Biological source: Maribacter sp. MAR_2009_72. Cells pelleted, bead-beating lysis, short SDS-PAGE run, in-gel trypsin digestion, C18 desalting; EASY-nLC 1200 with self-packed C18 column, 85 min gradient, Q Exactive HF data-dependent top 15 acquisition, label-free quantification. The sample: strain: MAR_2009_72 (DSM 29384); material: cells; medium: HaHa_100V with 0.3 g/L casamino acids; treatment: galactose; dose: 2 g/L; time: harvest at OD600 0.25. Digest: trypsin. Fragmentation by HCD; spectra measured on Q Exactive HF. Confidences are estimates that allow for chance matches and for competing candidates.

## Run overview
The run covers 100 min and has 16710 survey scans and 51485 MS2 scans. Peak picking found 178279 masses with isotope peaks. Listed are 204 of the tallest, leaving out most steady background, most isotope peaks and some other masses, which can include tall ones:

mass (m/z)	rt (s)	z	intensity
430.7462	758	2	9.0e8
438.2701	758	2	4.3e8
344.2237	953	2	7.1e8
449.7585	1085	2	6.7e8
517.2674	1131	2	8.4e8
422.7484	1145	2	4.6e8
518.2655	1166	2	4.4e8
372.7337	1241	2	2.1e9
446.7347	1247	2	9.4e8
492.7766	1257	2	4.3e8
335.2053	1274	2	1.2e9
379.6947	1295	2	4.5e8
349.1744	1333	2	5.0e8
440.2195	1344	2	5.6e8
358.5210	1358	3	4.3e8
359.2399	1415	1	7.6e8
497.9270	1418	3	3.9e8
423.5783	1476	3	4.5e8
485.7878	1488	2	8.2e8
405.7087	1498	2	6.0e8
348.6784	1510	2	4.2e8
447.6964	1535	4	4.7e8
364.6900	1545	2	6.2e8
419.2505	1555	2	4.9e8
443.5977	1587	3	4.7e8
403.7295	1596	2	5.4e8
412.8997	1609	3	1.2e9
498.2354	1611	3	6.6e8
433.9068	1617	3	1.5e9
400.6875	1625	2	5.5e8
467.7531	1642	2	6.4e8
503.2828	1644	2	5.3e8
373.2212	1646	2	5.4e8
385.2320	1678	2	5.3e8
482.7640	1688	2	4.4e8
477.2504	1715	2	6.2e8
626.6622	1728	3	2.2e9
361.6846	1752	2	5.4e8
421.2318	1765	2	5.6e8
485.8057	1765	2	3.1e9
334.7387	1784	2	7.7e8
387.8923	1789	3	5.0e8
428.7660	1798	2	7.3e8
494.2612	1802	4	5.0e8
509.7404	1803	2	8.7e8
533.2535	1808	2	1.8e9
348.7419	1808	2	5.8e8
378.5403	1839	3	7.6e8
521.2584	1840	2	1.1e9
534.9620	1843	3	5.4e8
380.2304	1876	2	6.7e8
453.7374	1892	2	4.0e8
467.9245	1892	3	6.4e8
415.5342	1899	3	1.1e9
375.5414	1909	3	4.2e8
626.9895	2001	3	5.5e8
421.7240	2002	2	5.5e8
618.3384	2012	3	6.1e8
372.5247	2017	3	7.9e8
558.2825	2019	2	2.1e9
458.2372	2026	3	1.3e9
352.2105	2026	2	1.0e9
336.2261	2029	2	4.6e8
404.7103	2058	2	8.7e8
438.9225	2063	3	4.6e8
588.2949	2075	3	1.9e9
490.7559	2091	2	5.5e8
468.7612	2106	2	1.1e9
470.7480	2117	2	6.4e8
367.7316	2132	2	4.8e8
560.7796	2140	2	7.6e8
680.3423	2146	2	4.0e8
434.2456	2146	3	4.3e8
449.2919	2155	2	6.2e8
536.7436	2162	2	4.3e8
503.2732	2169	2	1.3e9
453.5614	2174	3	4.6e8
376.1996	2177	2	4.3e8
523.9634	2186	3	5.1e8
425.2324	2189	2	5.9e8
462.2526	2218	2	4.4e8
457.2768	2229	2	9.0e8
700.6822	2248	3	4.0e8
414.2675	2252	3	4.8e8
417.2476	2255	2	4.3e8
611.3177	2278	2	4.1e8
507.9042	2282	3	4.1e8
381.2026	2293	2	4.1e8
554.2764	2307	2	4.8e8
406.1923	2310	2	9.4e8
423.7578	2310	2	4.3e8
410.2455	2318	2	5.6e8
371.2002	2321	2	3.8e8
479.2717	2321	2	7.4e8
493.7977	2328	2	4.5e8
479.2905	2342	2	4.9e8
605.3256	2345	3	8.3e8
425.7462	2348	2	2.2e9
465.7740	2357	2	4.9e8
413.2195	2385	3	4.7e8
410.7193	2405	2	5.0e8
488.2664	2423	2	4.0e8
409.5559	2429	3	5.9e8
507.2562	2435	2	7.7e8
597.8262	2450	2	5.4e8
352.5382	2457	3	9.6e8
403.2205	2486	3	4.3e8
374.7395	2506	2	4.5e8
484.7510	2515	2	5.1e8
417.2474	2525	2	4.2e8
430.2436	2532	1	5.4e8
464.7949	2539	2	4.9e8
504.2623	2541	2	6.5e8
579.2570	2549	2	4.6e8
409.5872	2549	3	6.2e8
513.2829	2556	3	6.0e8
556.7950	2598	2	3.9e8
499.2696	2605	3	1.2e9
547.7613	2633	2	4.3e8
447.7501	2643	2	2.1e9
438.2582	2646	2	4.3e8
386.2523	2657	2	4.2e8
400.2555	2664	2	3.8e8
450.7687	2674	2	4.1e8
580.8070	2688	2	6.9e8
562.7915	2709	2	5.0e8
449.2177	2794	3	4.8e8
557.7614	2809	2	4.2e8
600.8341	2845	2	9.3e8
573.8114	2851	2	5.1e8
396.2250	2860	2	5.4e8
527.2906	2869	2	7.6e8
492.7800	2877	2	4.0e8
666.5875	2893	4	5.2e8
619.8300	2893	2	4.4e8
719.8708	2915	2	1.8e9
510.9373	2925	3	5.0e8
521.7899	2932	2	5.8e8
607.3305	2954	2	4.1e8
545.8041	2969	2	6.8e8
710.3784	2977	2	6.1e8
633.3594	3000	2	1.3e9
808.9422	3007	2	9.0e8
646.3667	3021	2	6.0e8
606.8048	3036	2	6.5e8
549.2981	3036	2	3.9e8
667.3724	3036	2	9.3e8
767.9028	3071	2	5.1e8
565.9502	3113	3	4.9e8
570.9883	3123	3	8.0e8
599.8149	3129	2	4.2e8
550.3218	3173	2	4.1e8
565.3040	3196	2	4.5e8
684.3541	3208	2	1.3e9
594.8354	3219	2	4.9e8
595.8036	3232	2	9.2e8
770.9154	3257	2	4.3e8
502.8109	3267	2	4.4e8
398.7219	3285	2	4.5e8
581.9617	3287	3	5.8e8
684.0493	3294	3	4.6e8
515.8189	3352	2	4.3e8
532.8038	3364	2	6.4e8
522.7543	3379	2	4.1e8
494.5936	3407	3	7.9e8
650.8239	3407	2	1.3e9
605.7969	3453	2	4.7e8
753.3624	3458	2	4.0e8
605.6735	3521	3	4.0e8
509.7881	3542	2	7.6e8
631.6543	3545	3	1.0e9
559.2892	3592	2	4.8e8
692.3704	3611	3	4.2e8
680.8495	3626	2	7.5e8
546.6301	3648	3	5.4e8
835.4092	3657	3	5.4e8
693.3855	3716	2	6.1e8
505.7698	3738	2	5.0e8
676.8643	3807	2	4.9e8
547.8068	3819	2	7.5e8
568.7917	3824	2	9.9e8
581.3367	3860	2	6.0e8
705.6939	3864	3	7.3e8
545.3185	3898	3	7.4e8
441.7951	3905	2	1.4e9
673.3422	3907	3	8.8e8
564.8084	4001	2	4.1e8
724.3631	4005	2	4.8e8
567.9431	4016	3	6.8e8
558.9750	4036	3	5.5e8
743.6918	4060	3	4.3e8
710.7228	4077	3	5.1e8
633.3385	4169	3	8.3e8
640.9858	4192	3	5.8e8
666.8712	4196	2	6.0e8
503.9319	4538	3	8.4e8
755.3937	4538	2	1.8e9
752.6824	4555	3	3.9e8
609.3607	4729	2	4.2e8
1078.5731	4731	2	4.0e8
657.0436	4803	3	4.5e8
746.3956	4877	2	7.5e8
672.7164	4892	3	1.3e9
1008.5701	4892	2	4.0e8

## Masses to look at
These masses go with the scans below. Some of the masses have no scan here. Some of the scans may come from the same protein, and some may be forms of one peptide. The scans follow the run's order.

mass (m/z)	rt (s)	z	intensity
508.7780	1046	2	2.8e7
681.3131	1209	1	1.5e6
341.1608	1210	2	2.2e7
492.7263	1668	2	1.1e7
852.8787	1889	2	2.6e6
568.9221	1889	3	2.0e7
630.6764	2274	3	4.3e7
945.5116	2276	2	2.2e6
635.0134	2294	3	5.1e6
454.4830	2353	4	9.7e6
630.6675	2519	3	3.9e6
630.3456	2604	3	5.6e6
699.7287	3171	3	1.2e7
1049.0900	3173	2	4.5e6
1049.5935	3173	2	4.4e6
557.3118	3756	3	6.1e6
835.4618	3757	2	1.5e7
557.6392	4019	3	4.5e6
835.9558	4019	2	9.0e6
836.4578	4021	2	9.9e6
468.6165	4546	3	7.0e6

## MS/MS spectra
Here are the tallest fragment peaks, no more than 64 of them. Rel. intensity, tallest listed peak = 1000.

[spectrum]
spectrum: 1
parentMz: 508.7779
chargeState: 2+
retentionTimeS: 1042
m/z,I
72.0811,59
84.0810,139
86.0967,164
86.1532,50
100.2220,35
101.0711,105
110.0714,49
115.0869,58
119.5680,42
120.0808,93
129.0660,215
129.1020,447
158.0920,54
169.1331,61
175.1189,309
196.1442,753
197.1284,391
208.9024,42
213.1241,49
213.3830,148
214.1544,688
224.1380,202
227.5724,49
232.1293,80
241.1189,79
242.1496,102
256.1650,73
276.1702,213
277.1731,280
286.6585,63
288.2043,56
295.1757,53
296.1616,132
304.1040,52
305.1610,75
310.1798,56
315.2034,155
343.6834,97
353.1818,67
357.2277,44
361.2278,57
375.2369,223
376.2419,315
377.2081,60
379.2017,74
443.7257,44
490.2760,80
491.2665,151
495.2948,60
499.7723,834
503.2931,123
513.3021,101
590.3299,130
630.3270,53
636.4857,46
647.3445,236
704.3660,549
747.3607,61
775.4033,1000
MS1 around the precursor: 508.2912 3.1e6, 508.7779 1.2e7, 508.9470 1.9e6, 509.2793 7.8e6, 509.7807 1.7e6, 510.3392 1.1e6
Fragment ions:
86.0967 → Imm-L/I
101.0711 → a1+
129.0660 → int AG
158.0920 → y1-NH3+
175.1189 → y1+
214.1544 → a2+
224.1380 → b2-H2O+
242.1496 → b2+
286.6585 → y5-H2O++
288.2043 → y2+
295.1757 → b3-H2O+
296.1616 → b3-NH3+
343.6834 → y7-H2O++
353.1818 → b4-NH3+
357.2277 → y3-H2O+
375.2369 → y3+
379.2017 → y8-H2O++
499.7723 → parent-H2O++
503.2931 → y4+
590.3299 → y5+
630.3270 → y6-NH3+
647.3445 → y6+
704.3660 → y7+
775.4033 → y8+
ID: QIAGGSQSIR [0.70] or QLAGGSQSIR [0.25]
Source protein: Aldehyde oxidase/xanthine dehydrogenase a/b hammerhead domain-containing protein (SAMN05192545_0803, A0ABY0U5W0, Maribacter dokdonensis)

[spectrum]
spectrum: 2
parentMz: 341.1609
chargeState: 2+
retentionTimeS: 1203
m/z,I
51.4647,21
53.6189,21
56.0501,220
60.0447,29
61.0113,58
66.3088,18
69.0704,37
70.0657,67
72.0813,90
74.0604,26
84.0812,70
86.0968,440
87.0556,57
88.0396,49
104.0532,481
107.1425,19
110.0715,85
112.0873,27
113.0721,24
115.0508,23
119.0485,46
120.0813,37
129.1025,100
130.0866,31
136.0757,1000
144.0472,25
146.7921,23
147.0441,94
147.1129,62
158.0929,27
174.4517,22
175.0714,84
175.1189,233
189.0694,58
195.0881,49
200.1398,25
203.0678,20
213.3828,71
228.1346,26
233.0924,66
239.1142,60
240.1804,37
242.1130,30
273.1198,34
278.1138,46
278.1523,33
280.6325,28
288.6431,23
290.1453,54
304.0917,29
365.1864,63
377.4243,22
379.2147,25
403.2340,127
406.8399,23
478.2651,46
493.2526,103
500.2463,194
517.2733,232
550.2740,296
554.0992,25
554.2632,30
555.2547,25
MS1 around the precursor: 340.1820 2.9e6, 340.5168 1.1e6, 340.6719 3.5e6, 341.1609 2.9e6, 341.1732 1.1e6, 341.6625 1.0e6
Fragment ions:
104.0532 → Imm-M
112.0873 → Imm-R-NH3
120.0813 → Imm-F
158.0929 → y1-NH3+
175.1189 → y1+
189.0694 → b2+
493.2526 → y5+
550.2740 → y6+
ID: MGGGFGR [0.95]
Source protein: Aldehyde oxidase/xanthine dehydrogenase a/b hammerhead domain-containing protein (SAMN05192545_0803, A0ABY0U5W0, Maribacter dokdonensis)

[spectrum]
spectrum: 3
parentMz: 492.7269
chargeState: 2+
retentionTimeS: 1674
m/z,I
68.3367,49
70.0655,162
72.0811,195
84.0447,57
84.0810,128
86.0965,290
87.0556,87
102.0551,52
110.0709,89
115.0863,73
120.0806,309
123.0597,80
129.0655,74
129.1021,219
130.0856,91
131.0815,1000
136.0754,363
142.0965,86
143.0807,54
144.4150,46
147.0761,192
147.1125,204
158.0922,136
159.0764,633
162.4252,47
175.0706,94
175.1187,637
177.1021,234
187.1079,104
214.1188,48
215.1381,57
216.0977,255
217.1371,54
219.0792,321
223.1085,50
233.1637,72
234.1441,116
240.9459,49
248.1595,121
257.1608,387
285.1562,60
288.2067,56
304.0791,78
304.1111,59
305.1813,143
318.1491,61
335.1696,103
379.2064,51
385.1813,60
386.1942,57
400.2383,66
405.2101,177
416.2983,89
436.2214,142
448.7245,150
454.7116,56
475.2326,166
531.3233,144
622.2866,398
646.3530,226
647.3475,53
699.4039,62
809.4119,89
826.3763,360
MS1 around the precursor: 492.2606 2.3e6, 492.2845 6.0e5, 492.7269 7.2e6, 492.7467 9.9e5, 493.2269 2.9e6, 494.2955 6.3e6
Fragment ions:
84.0447 → Imm-E-H2O
84.0810 → Imm-K-NH3
102.0551 → Imm-E
120.0806 → Imm-F
129.1021 → y1-H2O+
130.0856 → y1-NH3+
131.0815 → a2+
147.1125 → y1+
159.0764 → b2+
216.0977 → b3+
234.1441 → y2+
305.1813 → y3+
385.1813 → y7++
436.2214 → y4+
622.2866 → y6+
826.3763 → y8+
ID: SAGFGEMASK [0.99]
Source protein: Aldehyde oxidase/xanthine dehydrogenase a/b hammerhead domain-containing protein (SAMN05192545_0803, A0ABY0U5W0, Maribacter dokdonensis)

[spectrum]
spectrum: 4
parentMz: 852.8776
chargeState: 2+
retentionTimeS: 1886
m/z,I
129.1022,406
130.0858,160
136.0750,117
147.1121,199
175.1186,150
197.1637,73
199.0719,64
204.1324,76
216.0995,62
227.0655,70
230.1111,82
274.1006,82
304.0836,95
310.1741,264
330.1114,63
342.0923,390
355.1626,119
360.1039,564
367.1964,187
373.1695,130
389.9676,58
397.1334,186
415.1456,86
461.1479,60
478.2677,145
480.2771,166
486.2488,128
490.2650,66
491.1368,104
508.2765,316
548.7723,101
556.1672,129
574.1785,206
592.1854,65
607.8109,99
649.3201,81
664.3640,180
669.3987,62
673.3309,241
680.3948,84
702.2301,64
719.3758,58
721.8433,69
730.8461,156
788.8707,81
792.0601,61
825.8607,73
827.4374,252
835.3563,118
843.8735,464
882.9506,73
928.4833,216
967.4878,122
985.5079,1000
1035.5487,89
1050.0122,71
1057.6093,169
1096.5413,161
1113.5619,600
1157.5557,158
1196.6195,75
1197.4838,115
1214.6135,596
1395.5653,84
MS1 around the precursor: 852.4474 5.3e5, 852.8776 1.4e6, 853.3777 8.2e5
Fragment ions:
129.1022 → y1-H2O+
130.0858 → y1-NH3+
136.0750 → Imm-Y
147.1121 → y1+
227.0655 → b2-H2O+
230.1111 → int TQ
310.1741 → y2+
342.0923 → b3-H2O+
360.1039 → b3+
490.2650 → y4-H2O+
491.1368 → b4+
508.2765 → y4+
548.7723 → y9-NH3++
574.1785 → b5-H2O+
592.1854 → b5+
607.8109 → y10++
673.3309 → y11++
702.2301 → b6-H2O+
721.8433 → y12-H2O++
730.8461 → y12++
827.4374 → y6+
843.8735 → parent-H2O++
928.4833 → y7+
967.4878 → y8-H2O+
985.5079 → y8+
1096.5413 → y9-NH3+
1113.5619 → y9+
1196.6195 → y10-H2O+
1197.4838 → b10+
1214.6135 → y10+
1395.5653 → b12+
ID: EDDMTQGTYRPTYK [0.99]
Source protein: Aldehyde oxidase/xanthine dehydrogenase a/b hammerhead domain-containing protein (SAMN05192545_0803, A0ABY0U5W0, Maribacter dokdonensis)

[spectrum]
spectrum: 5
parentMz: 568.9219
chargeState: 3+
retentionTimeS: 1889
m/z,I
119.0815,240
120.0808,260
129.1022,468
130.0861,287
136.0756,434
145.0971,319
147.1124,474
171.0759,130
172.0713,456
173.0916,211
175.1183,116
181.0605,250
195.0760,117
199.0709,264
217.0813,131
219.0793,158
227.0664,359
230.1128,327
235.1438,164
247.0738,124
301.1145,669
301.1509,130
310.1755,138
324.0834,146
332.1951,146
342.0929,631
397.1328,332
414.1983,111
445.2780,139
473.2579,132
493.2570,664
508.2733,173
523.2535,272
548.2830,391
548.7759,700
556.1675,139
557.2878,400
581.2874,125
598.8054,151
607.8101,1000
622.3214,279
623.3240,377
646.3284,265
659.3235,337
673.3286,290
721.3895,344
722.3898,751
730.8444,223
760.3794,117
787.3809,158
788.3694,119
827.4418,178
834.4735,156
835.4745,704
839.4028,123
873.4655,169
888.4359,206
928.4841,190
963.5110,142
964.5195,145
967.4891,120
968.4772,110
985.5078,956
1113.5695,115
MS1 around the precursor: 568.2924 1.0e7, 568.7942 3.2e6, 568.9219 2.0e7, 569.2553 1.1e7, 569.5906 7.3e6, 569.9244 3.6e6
Same neutral mass as scan 4, in a different charge state and at about the same time. Shared peaks include that scan's y4+, y6+, y7+, y8+, y9+, y10++, y11++ and y12++.
Fragment ions:
129.1022 → y1-H2O+
130.0861 → y1-NH3+
136.0756 → Imm-Y
147.1124 → y1+
217.0813 → a2+
219.0793 → int DM-CO
227.0664 → b2-H2O+
230.1128 → int TQ
247.0738 → int DM
310.1755 → y2+
342.0929 → b3-H2O+
493.2570 → y8++
508.2733 → y4+
548.2830 → y9-H2O++
548.7759 → y9-NH3++
557.2878 → y9++
598.8054 → y10-H2O++
607.8101 → y10++
673.3286 → y11++
730.8444 → y12++
827.4418 → y6+
928.4841 → y7+
967.4891 → y8-H2O+
968.4772 → y8-NH3+
985.5078 → y8+
1113.5695 → y9+
ID: EDDMTQGTYRPTYK [0.99]
Source protein: Aldehyde oxidase/xanthine dehydrogenase a/b hammerhead domain-containing protein (SAMN05192545_0803, A0ABY0U5W0, Maribacter dokdonensis)
Another precursor seems to contribute: NGEIVVGSTMK, 2+, precursor 567.79. Ions: b2+ 172.0713, b3+ 301.1145, b4+ 414.1983, y5+ 523.2535, y6+ 622.3214, y7+ 721.3895, y8+ 834.4735, y9+ 963.5110

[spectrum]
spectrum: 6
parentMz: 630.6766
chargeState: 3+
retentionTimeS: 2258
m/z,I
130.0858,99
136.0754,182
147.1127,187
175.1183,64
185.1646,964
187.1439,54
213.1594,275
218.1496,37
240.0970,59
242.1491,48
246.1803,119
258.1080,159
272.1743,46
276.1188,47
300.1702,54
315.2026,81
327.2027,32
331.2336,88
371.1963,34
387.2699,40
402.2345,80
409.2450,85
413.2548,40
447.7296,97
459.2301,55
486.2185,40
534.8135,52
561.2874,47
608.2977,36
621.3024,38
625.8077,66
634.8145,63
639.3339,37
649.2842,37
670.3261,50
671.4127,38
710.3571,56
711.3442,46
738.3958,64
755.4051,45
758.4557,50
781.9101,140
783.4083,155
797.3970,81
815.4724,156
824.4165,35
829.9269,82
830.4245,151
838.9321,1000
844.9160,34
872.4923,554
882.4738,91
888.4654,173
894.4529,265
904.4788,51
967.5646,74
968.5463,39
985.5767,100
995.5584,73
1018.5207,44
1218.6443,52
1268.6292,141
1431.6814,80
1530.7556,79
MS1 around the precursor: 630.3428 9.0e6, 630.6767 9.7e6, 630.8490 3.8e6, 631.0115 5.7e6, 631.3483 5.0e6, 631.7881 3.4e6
Fragment ions:
130.0858 → y1-NH3+
136.0754 → Imm-Y
147.1127 → y1+
185.1646 → a2+
213.1594 → b2+
246.1803 → y2+
327.2027 → b3+
409.2450 → y3+
447.7296 → y8++
459.2301 → int NSTR
486.2185 → int PSATE
561.2874 → y10++
639.3339 → y5+
649.2842 → int PSATEY
738.3958 → y13++
781.9101 → y14++
797.3970 → y7+
829.9269 → y15-H2O++
830.4245 → y15-NH3++
838.9321 → y15++
882.4738 → b8+
888.4654 → y16++
894.4529 → y8+
967.5646 → a9+
995.5584 → b9+
1218.6443 → y11+
ID: LVNSTRPNLPSATEYVK selected as M+1 [0.99]

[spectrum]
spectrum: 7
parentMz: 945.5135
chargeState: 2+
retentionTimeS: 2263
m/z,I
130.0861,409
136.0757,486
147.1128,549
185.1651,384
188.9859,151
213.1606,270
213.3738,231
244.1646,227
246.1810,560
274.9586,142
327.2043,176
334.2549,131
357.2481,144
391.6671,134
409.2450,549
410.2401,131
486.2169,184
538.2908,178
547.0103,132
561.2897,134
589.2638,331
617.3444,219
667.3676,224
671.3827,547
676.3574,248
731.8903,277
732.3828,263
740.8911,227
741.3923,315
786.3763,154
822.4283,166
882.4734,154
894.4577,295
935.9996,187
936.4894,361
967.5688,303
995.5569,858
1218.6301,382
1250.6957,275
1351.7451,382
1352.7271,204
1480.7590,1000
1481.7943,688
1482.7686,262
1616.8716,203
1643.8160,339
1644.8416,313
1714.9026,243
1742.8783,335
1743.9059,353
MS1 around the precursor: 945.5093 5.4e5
Fragment ions:
130.0861 → y1-NH3+
136.0757 → Imm-Y
147.1128 → y1+
185.1651 → a2+
213.1606 → b2+
246.1810 → y2+
327.2043 → b3+
409.2450 → y3+
486.2169 → int PSATE
538.2908 → y4+
561.2897 → y10++
617.3444 → b12-NH3++
667.3676 → b13-H2O++
671.3827 → b6+
676.3574 → b13++
731.8903 → b14-H2O++
732.3828 → b14-NH3++
740.8911 → b14++
741.3923 → b14++ M+1
822.4283 → b15++
882.4734 → b8+
894.4577 → y8+
935.9996 → parent-H2O++
936.4894 → parent-NH3++
967.5688 → a9+
995.5569 → b9+
1218.6301 → y11+
1250.6957 → b12+
1351.7451 → b13+
1480.7590 → b14+
1643.8160 → b15+
1714.9026 → a16+
1742.8783 → b16+
ID: LVNSTRPNLPSATEYVK selected as M+1 [0.99]

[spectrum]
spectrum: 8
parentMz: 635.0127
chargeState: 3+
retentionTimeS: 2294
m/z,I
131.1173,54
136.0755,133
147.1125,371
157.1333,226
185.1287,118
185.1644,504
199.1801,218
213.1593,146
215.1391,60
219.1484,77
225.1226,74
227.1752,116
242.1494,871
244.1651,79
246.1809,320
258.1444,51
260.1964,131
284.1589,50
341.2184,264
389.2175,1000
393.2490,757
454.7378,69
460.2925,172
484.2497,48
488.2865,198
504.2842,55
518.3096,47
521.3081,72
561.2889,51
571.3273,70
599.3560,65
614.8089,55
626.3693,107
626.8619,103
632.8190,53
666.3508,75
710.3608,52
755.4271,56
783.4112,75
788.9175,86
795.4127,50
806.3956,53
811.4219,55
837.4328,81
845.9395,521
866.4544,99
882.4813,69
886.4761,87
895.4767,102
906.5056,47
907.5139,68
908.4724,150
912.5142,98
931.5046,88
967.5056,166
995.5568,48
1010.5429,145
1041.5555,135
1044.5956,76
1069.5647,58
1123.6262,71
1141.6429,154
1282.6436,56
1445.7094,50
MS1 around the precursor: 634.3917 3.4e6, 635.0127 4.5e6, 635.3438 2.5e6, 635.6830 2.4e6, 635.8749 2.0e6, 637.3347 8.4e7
Fragment ions:
136.0755 → Imm-Y
147.1125 → y1+
185.1644 → a2+
213.1593 → b2+
246.1809 → y2+
454.7378 → y8++
788.9175 → y14++
811.4219 → y7+
837.4328 → y15-NH3++
845.9395 → y15++
882.4813 → b8+
886.4761 → y16-H2O++
895.4767 → y16++
908.4724 → y8+
995.5568 → b9+
ID: LVNSTRPNLPSATE(me)YVK [0.75]

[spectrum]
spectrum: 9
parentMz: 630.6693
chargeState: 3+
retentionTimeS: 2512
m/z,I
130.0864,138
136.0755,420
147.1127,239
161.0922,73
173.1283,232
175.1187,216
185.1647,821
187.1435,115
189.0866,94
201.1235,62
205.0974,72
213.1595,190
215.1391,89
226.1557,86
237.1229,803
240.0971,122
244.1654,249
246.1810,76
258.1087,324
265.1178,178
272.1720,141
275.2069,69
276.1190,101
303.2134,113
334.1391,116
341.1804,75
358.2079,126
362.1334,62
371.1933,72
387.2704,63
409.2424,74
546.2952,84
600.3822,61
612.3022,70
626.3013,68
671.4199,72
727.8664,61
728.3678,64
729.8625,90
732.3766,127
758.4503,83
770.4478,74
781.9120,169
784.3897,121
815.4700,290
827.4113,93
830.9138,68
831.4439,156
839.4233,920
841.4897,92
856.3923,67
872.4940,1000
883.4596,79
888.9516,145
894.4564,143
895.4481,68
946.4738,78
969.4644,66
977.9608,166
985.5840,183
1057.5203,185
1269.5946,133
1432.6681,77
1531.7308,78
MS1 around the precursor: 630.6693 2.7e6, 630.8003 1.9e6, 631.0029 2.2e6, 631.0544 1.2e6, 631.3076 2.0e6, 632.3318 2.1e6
Fragment ions:
130.0864 → y1-NH3+
136.0755 → Imm-Y
147.1127 → y1+
185.1647 → a2+
213.1595 → b2+
246.1810 → y2+
409.2424 → y3+
732.3766 → b14-H2O++
781.9120 → y14++
830.9138 → y15-NH3++
839.4233 → y15++
883.4596 → b8+
888.9516 → y16++
894.4564 → y8+
ID: LVN(deam)STRPNLPSATEYVK [0.95]

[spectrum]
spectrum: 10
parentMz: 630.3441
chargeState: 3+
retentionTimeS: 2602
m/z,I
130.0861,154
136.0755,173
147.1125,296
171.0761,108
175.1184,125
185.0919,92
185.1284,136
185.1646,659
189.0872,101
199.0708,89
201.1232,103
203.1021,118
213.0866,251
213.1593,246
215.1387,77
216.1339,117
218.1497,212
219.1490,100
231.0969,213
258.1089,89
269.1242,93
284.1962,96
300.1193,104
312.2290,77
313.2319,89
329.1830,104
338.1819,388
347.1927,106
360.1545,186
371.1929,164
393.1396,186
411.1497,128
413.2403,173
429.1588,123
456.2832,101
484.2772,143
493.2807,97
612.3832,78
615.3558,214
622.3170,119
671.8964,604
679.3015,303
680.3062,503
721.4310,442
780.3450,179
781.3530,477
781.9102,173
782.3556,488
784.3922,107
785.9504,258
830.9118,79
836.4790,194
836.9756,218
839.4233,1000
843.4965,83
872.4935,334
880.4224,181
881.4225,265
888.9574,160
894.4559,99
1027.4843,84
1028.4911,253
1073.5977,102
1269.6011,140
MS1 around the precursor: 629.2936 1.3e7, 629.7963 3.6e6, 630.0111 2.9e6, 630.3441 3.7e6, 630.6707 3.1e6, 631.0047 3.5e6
Fragment ions:
130.0861 → y1-NH3+
147.1125 → y1+
189.0872 → a2+
199.0708 → b2-H2O+
300.1193 → b3-H2O+
429.1588 → b4-H2O+
484.2772 → int QLLE
493.2807 → y4+
615.3558 → y10++
622.3170 → y5+
671.8964 → y11++
721.4310 → y12++
785.9504 → y13++
836.4790 → y14++
836.9756 → y14++ M+1
894.4559 → b8-H2O+
1073.5977 → y9+
ID: ESTEVLRPQLLEMSKK selected as M+1 [0.90]
Source protein: asparagine synthase (glutamine-hydrolyzing) (SAMN05192540_2099, A0A1H4NY96, Maribacter dokdonensis)

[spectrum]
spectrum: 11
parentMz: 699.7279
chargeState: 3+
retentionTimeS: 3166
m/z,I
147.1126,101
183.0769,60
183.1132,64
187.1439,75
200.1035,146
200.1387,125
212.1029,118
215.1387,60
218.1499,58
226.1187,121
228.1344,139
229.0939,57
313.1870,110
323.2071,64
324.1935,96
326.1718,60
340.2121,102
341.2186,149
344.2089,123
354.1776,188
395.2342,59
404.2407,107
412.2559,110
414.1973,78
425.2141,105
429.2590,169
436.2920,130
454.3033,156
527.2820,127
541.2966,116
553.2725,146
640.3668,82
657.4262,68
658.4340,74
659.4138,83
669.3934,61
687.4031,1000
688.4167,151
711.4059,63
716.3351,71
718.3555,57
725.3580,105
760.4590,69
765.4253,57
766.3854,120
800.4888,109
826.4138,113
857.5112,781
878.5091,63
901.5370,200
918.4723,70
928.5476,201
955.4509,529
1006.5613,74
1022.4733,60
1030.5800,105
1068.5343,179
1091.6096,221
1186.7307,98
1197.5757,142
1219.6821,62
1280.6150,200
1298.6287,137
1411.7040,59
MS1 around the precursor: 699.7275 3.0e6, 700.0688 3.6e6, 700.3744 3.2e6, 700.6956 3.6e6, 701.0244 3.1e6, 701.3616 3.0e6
Fragment ions:
147.1126 → y1+
200.1387 → a2+
218.1499 → y2+
228.1344 → b2+
323.2071 → b3-H2O+
324.1935 → b3-NH3+
341.2186 → b3+
354.1776 → int PQQ
414.1973 → int PTSQ
425.2141 → int PQQA
429.2590 → y8++
436.2920 → b4-H2O+
454.3033 → b4+
527.2820 → int PTSQL
553.2725 → int PQQAQ
640.3668 → int PTSQLI
659.4138 → y6+
716.3351 → int PQQAQY
760.4590 → y7+
857.5112 → y8+
878.5091 → b8+
928.5476 → y9+
1006.5613 → b9+
1091.6096 → y10+
ID: QVILPQQAQYAPTSQLIAK [0.99]
Another precursor seems to contribute: YREYLTELETIPSKVEK, 3+, precursor 700.04. Ions: y6+ 687.4031, b5+ 725.3580, y7+ 800.4888, b6+ 826.4138, y8+ 901.5370, b7+ 955.4509, y9+ 1030.5800, b8+ 1068.5343, b9+ 1197.5757, b10+ 1298.6287, b11+ 1411.7040

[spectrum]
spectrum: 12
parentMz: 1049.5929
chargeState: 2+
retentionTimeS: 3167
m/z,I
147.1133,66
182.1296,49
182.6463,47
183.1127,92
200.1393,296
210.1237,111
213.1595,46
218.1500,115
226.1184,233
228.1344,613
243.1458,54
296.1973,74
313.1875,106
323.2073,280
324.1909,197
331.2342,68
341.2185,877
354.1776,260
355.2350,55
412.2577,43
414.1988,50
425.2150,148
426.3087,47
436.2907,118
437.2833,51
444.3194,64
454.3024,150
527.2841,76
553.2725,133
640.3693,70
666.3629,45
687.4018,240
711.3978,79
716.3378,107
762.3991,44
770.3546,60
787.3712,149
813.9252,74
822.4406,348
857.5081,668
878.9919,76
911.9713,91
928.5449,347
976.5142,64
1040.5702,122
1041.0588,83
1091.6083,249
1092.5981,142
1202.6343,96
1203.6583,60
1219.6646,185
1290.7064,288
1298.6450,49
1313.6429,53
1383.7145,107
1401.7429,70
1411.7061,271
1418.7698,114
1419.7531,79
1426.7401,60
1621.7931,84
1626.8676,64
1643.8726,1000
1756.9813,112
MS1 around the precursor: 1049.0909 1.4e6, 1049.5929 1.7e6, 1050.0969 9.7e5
Fragment ions:
147.1133 → y1+
200.1393 → a2+
210.1237 → b2-H2O+
213.1595 → int VI
218.1500 → y2+
226.1184 → int PQ
228.1344 → b2+
323.2073 → b3-H2O+
324.1909 → b3-NH3+
331.2342 → y3+
341.2185 → b3+
354.1776 → int PQQ
355.2350 → int QLI
414.1988 → int PTSQ
425.2150 → int PQQA
426.3087 → y4-H2O+
436.2907 → b4-H2O+
444.3194 → y4+
454.3024 → b4+
527.2841 → int PTSQL
553.2725 → int PQQAQ
640.3693 → int PTSQLI
716.3378 → int PQQAQY
813.9252 → y15-NH3++
822.4406 → y15++
857.5081 → y8+
878.9919 → y16++
928.5449 → y9+
1040.5702 → parent-NH3++
1091.6083 → y10+
1202.6343 → y11-NH3+
1219.6646 → y11+
1290.7064 → y12+
1401.7429 → y13-NH3+
1418.7698 → y13+
1643.8726 → y15+
ID: QVILPQQAQYAPTSQLIAK selected as M+1 [0.99]

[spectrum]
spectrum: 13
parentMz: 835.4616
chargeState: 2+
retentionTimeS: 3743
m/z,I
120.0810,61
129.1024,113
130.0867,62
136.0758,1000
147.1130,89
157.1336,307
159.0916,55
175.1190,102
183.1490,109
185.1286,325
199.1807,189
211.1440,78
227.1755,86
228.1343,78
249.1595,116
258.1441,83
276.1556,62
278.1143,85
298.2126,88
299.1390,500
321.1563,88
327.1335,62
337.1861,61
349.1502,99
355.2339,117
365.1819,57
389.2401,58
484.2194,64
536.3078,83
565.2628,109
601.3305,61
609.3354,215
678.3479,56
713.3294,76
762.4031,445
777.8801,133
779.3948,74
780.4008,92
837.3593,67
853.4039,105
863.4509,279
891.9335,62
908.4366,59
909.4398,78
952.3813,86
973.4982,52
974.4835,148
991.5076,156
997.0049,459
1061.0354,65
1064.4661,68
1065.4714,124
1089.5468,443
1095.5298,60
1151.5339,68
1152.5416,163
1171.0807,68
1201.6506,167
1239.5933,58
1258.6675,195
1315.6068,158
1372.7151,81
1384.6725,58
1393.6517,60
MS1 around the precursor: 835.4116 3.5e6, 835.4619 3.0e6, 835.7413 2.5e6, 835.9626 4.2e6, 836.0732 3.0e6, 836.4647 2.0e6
Fragment ions:
120.0810 → Imm-F
129.1024 → y1-H2O+
130.0867 → y1-NH3+
147.1130 → y1+
157.1336 → a2+
185.1286 → b2+
258.1441 → y2-H2O+
276.1556 → y2+
298.2126 → b3+
389.2401 → y3+
536.3078 → y4+
601.3305 → y10++
678.3479 → y12-NH3++
762.4031 → y6+
863.4509 → y7+
973.4982 → y8-H2O+
974.4835 → y8-NH3+
991.5076 → y8+
1201.6506 → y10+
1258.6675 → y11+
1372.7151 → y12+
ID: AILNGPIQTPEFLEK [0.70] or ALLNGPIQTPEFLEK [0.25]
Source protein: Aldehyde oxidase/xanthine dehydrogenase a/b hammerhead domain-containing protein (SAMN05192545_0803, A0ABY0U5W0, Maribacter dokdonensis)

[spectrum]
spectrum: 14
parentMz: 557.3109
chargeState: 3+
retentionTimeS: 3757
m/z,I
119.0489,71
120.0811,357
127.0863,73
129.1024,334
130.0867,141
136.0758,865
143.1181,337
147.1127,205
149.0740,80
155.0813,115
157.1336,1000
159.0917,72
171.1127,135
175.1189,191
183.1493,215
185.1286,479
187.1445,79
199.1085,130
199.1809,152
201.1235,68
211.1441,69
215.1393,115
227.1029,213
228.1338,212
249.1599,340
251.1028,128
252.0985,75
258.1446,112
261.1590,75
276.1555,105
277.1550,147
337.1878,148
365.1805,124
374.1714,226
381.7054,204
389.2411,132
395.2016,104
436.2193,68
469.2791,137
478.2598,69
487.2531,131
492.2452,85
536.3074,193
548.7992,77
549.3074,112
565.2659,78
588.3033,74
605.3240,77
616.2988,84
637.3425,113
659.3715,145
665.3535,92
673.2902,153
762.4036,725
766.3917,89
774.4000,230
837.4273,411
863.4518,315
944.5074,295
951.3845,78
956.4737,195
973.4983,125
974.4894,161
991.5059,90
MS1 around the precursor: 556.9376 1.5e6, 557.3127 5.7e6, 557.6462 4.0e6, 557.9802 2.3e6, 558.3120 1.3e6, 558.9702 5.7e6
Fragment ions:
120.0811 → Imm-F
127.0863 → int GP-CO
129.1024 → y1-H2O+
130.0867 → y1-NH3+
147.1127 → y1+
155.0813 → int GP
157.1336 → a2+
171.1127 → int TP-CO
183.1493 → int PI-CO
185.1286 → b2+
199.1085 → int TP
211.1441 → int PI
227.1029 → int PE
228.1338 → int LN
258.1446 → y2-H2O+
261.1590 → int FL
276.1555 → y2+
374.1714 → int PEF
381.7054 → y6++
389.2411 → y3+
469.2791 → b5+
487.2531 → y8-H2O++
536.3074 → y4+
549.3074 → b6-NH3+
616.2988 → int PEFLE
665.3535 → y5+
762.4036 → y6+
863.4518 → y7+
973.4983 → y8-H2O+
974.4894 → y8-NH3+
991.5059 → y8+
ID: AILNGPIQTPEFLEK [0.70] or ALLNGPIQTPEFLEK [0.25]
Source protein: Aldehyde oxidase/xanthine dehydrogenase a/b hammerhead domain-containing protein (SAMN05192545_0803, A0ABY0U5W0, Maribacter dokdonensis)

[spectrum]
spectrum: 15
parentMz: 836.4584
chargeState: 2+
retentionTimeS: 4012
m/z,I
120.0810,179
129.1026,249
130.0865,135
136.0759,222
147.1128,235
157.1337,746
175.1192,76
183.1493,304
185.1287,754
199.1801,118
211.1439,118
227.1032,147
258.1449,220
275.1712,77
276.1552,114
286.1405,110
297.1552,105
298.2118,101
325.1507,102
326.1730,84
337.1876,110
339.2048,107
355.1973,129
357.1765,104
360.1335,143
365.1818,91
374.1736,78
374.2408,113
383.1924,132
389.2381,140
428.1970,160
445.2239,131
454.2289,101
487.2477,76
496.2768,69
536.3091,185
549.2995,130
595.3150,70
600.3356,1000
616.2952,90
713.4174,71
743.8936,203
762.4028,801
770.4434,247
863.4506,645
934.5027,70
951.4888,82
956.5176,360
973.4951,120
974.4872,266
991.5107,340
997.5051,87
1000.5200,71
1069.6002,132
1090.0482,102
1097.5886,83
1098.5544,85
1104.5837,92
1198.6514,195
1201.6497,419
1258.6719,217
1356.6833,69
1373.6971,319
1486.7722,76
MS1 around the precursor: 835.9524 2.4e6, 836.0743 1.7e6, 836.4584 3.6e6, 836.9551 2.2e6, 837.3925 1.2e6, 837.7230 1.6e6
Fragment ions:
120.0810 → Imm-F
129.1026 → y1-H2O+
130.0865 → y1-NH3+
147.1128 → y1+
157.1337 → a2+
183.1493 → int PI-CO
185.1287 → b2+
211.1439 → int PI
227.1032 → int PE
258.1449 → y2-H2O+
276.1552 → y2+
286.1405 → int LN(deam)G
298.2118 → b3+
339.2048 → int PIQ
374.1736 → int PEF
383.1924 → int LN(deam)GP
389.2381 → y3+
487.2477 → y8-H2O++
536.3091 → y4+
549.2995 → b6-H2O+
616.2952 → int PEFLE
743.8936 → y13++
762.4028 → y6+
863.4506 → y7+
973.4951 → y8-H2O+
974.4872 → y8-NH3+
991.5107 → y8+
1104.5837 → y9+
1201.6497 → y10+
1258.6719 → y11+
1373.6971 → y12+
1486.7722 → y13+
ID: ALLN(deam)GPIQTPEFLEK selected as M+1 [0.90]
Source protein: Aldehyde oxidase/xanthine dehydrogenase a/b hammerhead domain-containing protein (SAMN05192545_0803, A0ABY0U5W0, Maribacter dokdonensis)

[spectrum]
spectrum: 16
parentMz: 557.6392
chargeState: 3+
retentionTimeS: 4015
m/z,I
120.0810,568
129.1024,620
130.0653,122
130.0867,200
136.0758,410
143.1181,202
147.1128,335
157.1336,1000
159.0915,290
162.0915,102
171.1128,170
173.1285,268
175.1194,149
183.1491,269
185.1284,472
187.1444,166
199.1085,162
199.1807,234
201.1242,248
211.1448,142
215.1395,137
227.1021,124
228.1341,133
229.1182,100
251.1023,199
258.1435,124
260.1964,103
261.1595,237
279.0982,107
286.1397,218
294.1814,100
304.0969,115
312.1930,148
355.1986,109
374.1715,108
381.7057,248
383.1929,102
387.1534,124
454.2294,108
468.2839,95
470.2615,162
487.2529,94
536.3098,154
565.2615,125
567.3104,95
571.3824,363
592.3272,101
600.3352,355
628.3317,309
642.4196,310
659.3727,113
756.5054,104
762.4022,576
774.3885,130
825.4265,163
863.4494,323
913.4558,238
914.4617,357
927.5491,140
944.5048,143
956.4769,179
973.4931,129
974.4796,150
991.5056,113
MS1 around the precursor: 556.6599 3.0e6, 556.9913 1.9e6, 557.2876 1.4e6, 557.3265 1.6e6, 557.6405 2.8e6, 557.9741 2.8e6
Fragment ions:
120.0810 → Imm-F
129.1024 → y1-H2O+
130.0867 → y1-NH3+
147.1128 → y1+
157.1336 → a2+
185.1284 → b2+
258.1435 → y2-H2O+
286.1397 → int LN(deam)G
374.1715 → int PEF
381.7057 → y6++
383.1929 → int LN(deam)GP
470.2615 → b5+
487.2529 → y8-H2O++
536.3098 → y4+
567.3104 → b6+
592.3272 → y10-H2O++
762.4022 → y6+
863.4494 → y7+
973.4931 → y8-H2O+
974.4796 → y8-NH3+
991.5056 → y8+
ID: AILN(deam)GPIQTPEFLEK [0.98]
Source protein: Aldehyde oxidase/xanthine dehydrogenase a/b hammerhead domain-containing protein (SAMN05192545_0803, A0ABY0U5W0, Maribacter dokdonensis)

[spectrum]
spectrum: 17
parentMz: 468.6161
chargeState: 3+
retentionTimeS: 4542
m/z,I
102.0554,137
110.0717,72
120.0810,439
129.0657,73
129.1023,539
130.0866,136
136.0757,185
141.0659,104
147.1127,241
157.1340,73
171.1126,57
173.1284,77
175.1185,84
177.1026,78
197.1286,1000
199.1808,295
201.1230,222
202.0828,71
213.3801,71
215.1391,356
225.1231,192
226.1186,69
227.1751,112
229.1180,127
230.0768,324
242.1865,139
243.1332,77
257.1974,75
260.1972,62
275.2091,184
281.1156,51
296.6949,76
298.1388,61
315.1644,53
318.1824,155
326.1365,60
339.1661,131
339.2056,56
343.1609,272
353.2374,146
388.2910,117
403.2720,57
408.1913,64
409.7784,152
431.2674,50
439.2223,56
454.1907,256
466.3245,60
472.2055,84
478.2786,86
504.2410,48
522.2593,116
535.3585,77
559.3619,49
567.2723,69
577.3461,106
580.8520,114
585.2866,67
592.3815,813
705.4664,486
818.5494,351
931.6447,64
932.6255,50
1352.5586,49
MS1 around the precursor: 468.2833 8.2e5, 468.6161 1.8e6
Fragment ions:
102.0554 → a1+
120.0810 → Imm-F
129.1023 → y1-H2O+
130.0866 → y1-NH3+
147.1127 → y1+
171.1126 → int IG
199.1808 → int IL-CO
201.1230 → int DI-CO
202.0828 → int ND-CO
215.1391 → a2+
225.1231 → b2-H2O+
227.1751 → int IL
229.1180 → int DI
230.0768 → int ND
242.1865 → int LK
243.1332 → b2+
257.1974 → y2-H2O+
275.2091 → y2+
296.6949 → y5++
318.1824 → int IGF
339.1661 → b3-H2O+
343.1609 → int LND
353.2374 → y6++
388.2910 → y3+
409.7784 → y7++
431.2674 → int LIGF
454.1907 → b4-H2O+
466.3245 → y8++
472.2055 → b4+
535.3585 → y4+
567.2723 → b5-H2O+
580.8520 → y10++
585.2866 → b5+
592.3815 → y5+
705.4664 → y6+
818.5494 → y7+
931.6447 → y8+
ID: ELNDILIGFLKK selected as M+1 [0.99]

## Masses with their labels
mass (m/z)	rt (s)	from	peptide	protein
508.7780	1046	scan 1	QIAGGSQSIR (I or L uncertain)	Aldehyde oxidase/xanthine dehydrogenase a/b hammerhead domain-containing protein (A0ABY0U5W0)
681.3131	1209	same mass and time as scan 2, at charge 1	MGGGFGR	Aldehyde oxidase/xanthine dehydrogenase a/b hammerhead domain-containing protein (A0ABY0U5W0)
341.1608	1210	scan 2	MGGGFGR	Aldehyde oxidase/xanthine dehydrogenase a/b hammerhead domain-containing protein (A0ABY0U5W0)
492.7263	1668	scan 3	SAGFGEMASK	Aldehyde oxidase/xanthine dehydrogenase a/b hammerhead domain-containing protein (A0ABY0U5W0)
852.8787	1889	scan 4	EDDMTQGTYRPTYK	Aldehyde oxidase/xanthine dehydrogenase a/b hammerhead domain-containing protein (A0ABY0U5W0)
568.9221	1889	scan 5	EDDMTQGTYRPTYK	Aldehyde oxidase/xanthine dehydrogenase a/b hammerhead domain-containing protein (A0ABY0U5W0)
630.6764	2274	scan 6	LVNSTRPNLPSATEYVK selected as M+1	-
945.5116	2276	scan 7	LVNSTRPNLPSATEYVK selected as M+1	-
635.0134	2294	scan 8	LVNSTRPNLPSATE(me)YVK (uncertain)	-
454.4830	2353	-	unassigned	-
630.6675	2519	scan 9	LVN(deam)STRPNLPSATEYVK	-
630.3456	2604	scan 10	ESTEVLRPQLLEMSKK selected as M+1	asparagine synthase (glutamine-hydrolyzing) (A0A1H4NY96)
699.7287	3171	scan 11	QVILPQQAQYAPTSQLIAK	-
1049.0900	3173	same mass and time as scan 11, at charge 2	QVILPQQAQYAPTSQLIAK	-
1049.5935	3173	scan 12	QVILPQQAQYAPTSQLIAK selected as M+1	-
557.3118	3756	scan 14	AILNGPIQTPEFLEK (I or L uncertain)	Aldehyde oxidase/xanthine dehydrogenase a/b hammerhead domain-containing protein (A0ABY0U5W0)
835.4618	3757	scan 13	AILNGPIQTPEFLEK (I or L uncertain)	Aldehyde oxidase/xanthine dehydrogenase a/b hammerhead domain-containing protein (A0ABY0U5W0)
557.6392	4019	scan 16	AILN(deam)GPIQTPEFLEK	Aldehyde oxidase/xanthine dehydrogenase a/b hammerhead domain-containing protein (A0ABY0U5W0)
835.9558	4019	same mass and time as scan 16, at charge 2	AILN(deam)GPIQTPEFLEK	Aldehyde oxidase/xanthine dehydrogenase a/b hammerhead domain-containing protein (A0ABY0U5W0)
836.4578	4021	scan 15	ALLN(deam)GPIQTPEFLEK selected as M+1	Aldehyde oxidase/xanthine dehydrogenase a/b hammerhead domain-containing protein (A0ABY0U5W0)
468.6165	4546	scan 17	ELNDILIGFLKK selected as M+1	-

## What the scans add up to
- Scans 1, 2, 3, 4, 5, 13, 14, 15 and 16: 6 peptides of Aldehyde oxidase/xanthine dehydrogenase a/b hammerhead domain-containing protein (SAMN05192545_0803, A0ABY0U5W0, Maribacter dokdonensis). These scans cover residues 110-119, 166-175, 374-388, 408-414 and 442-455 of its 733 residues.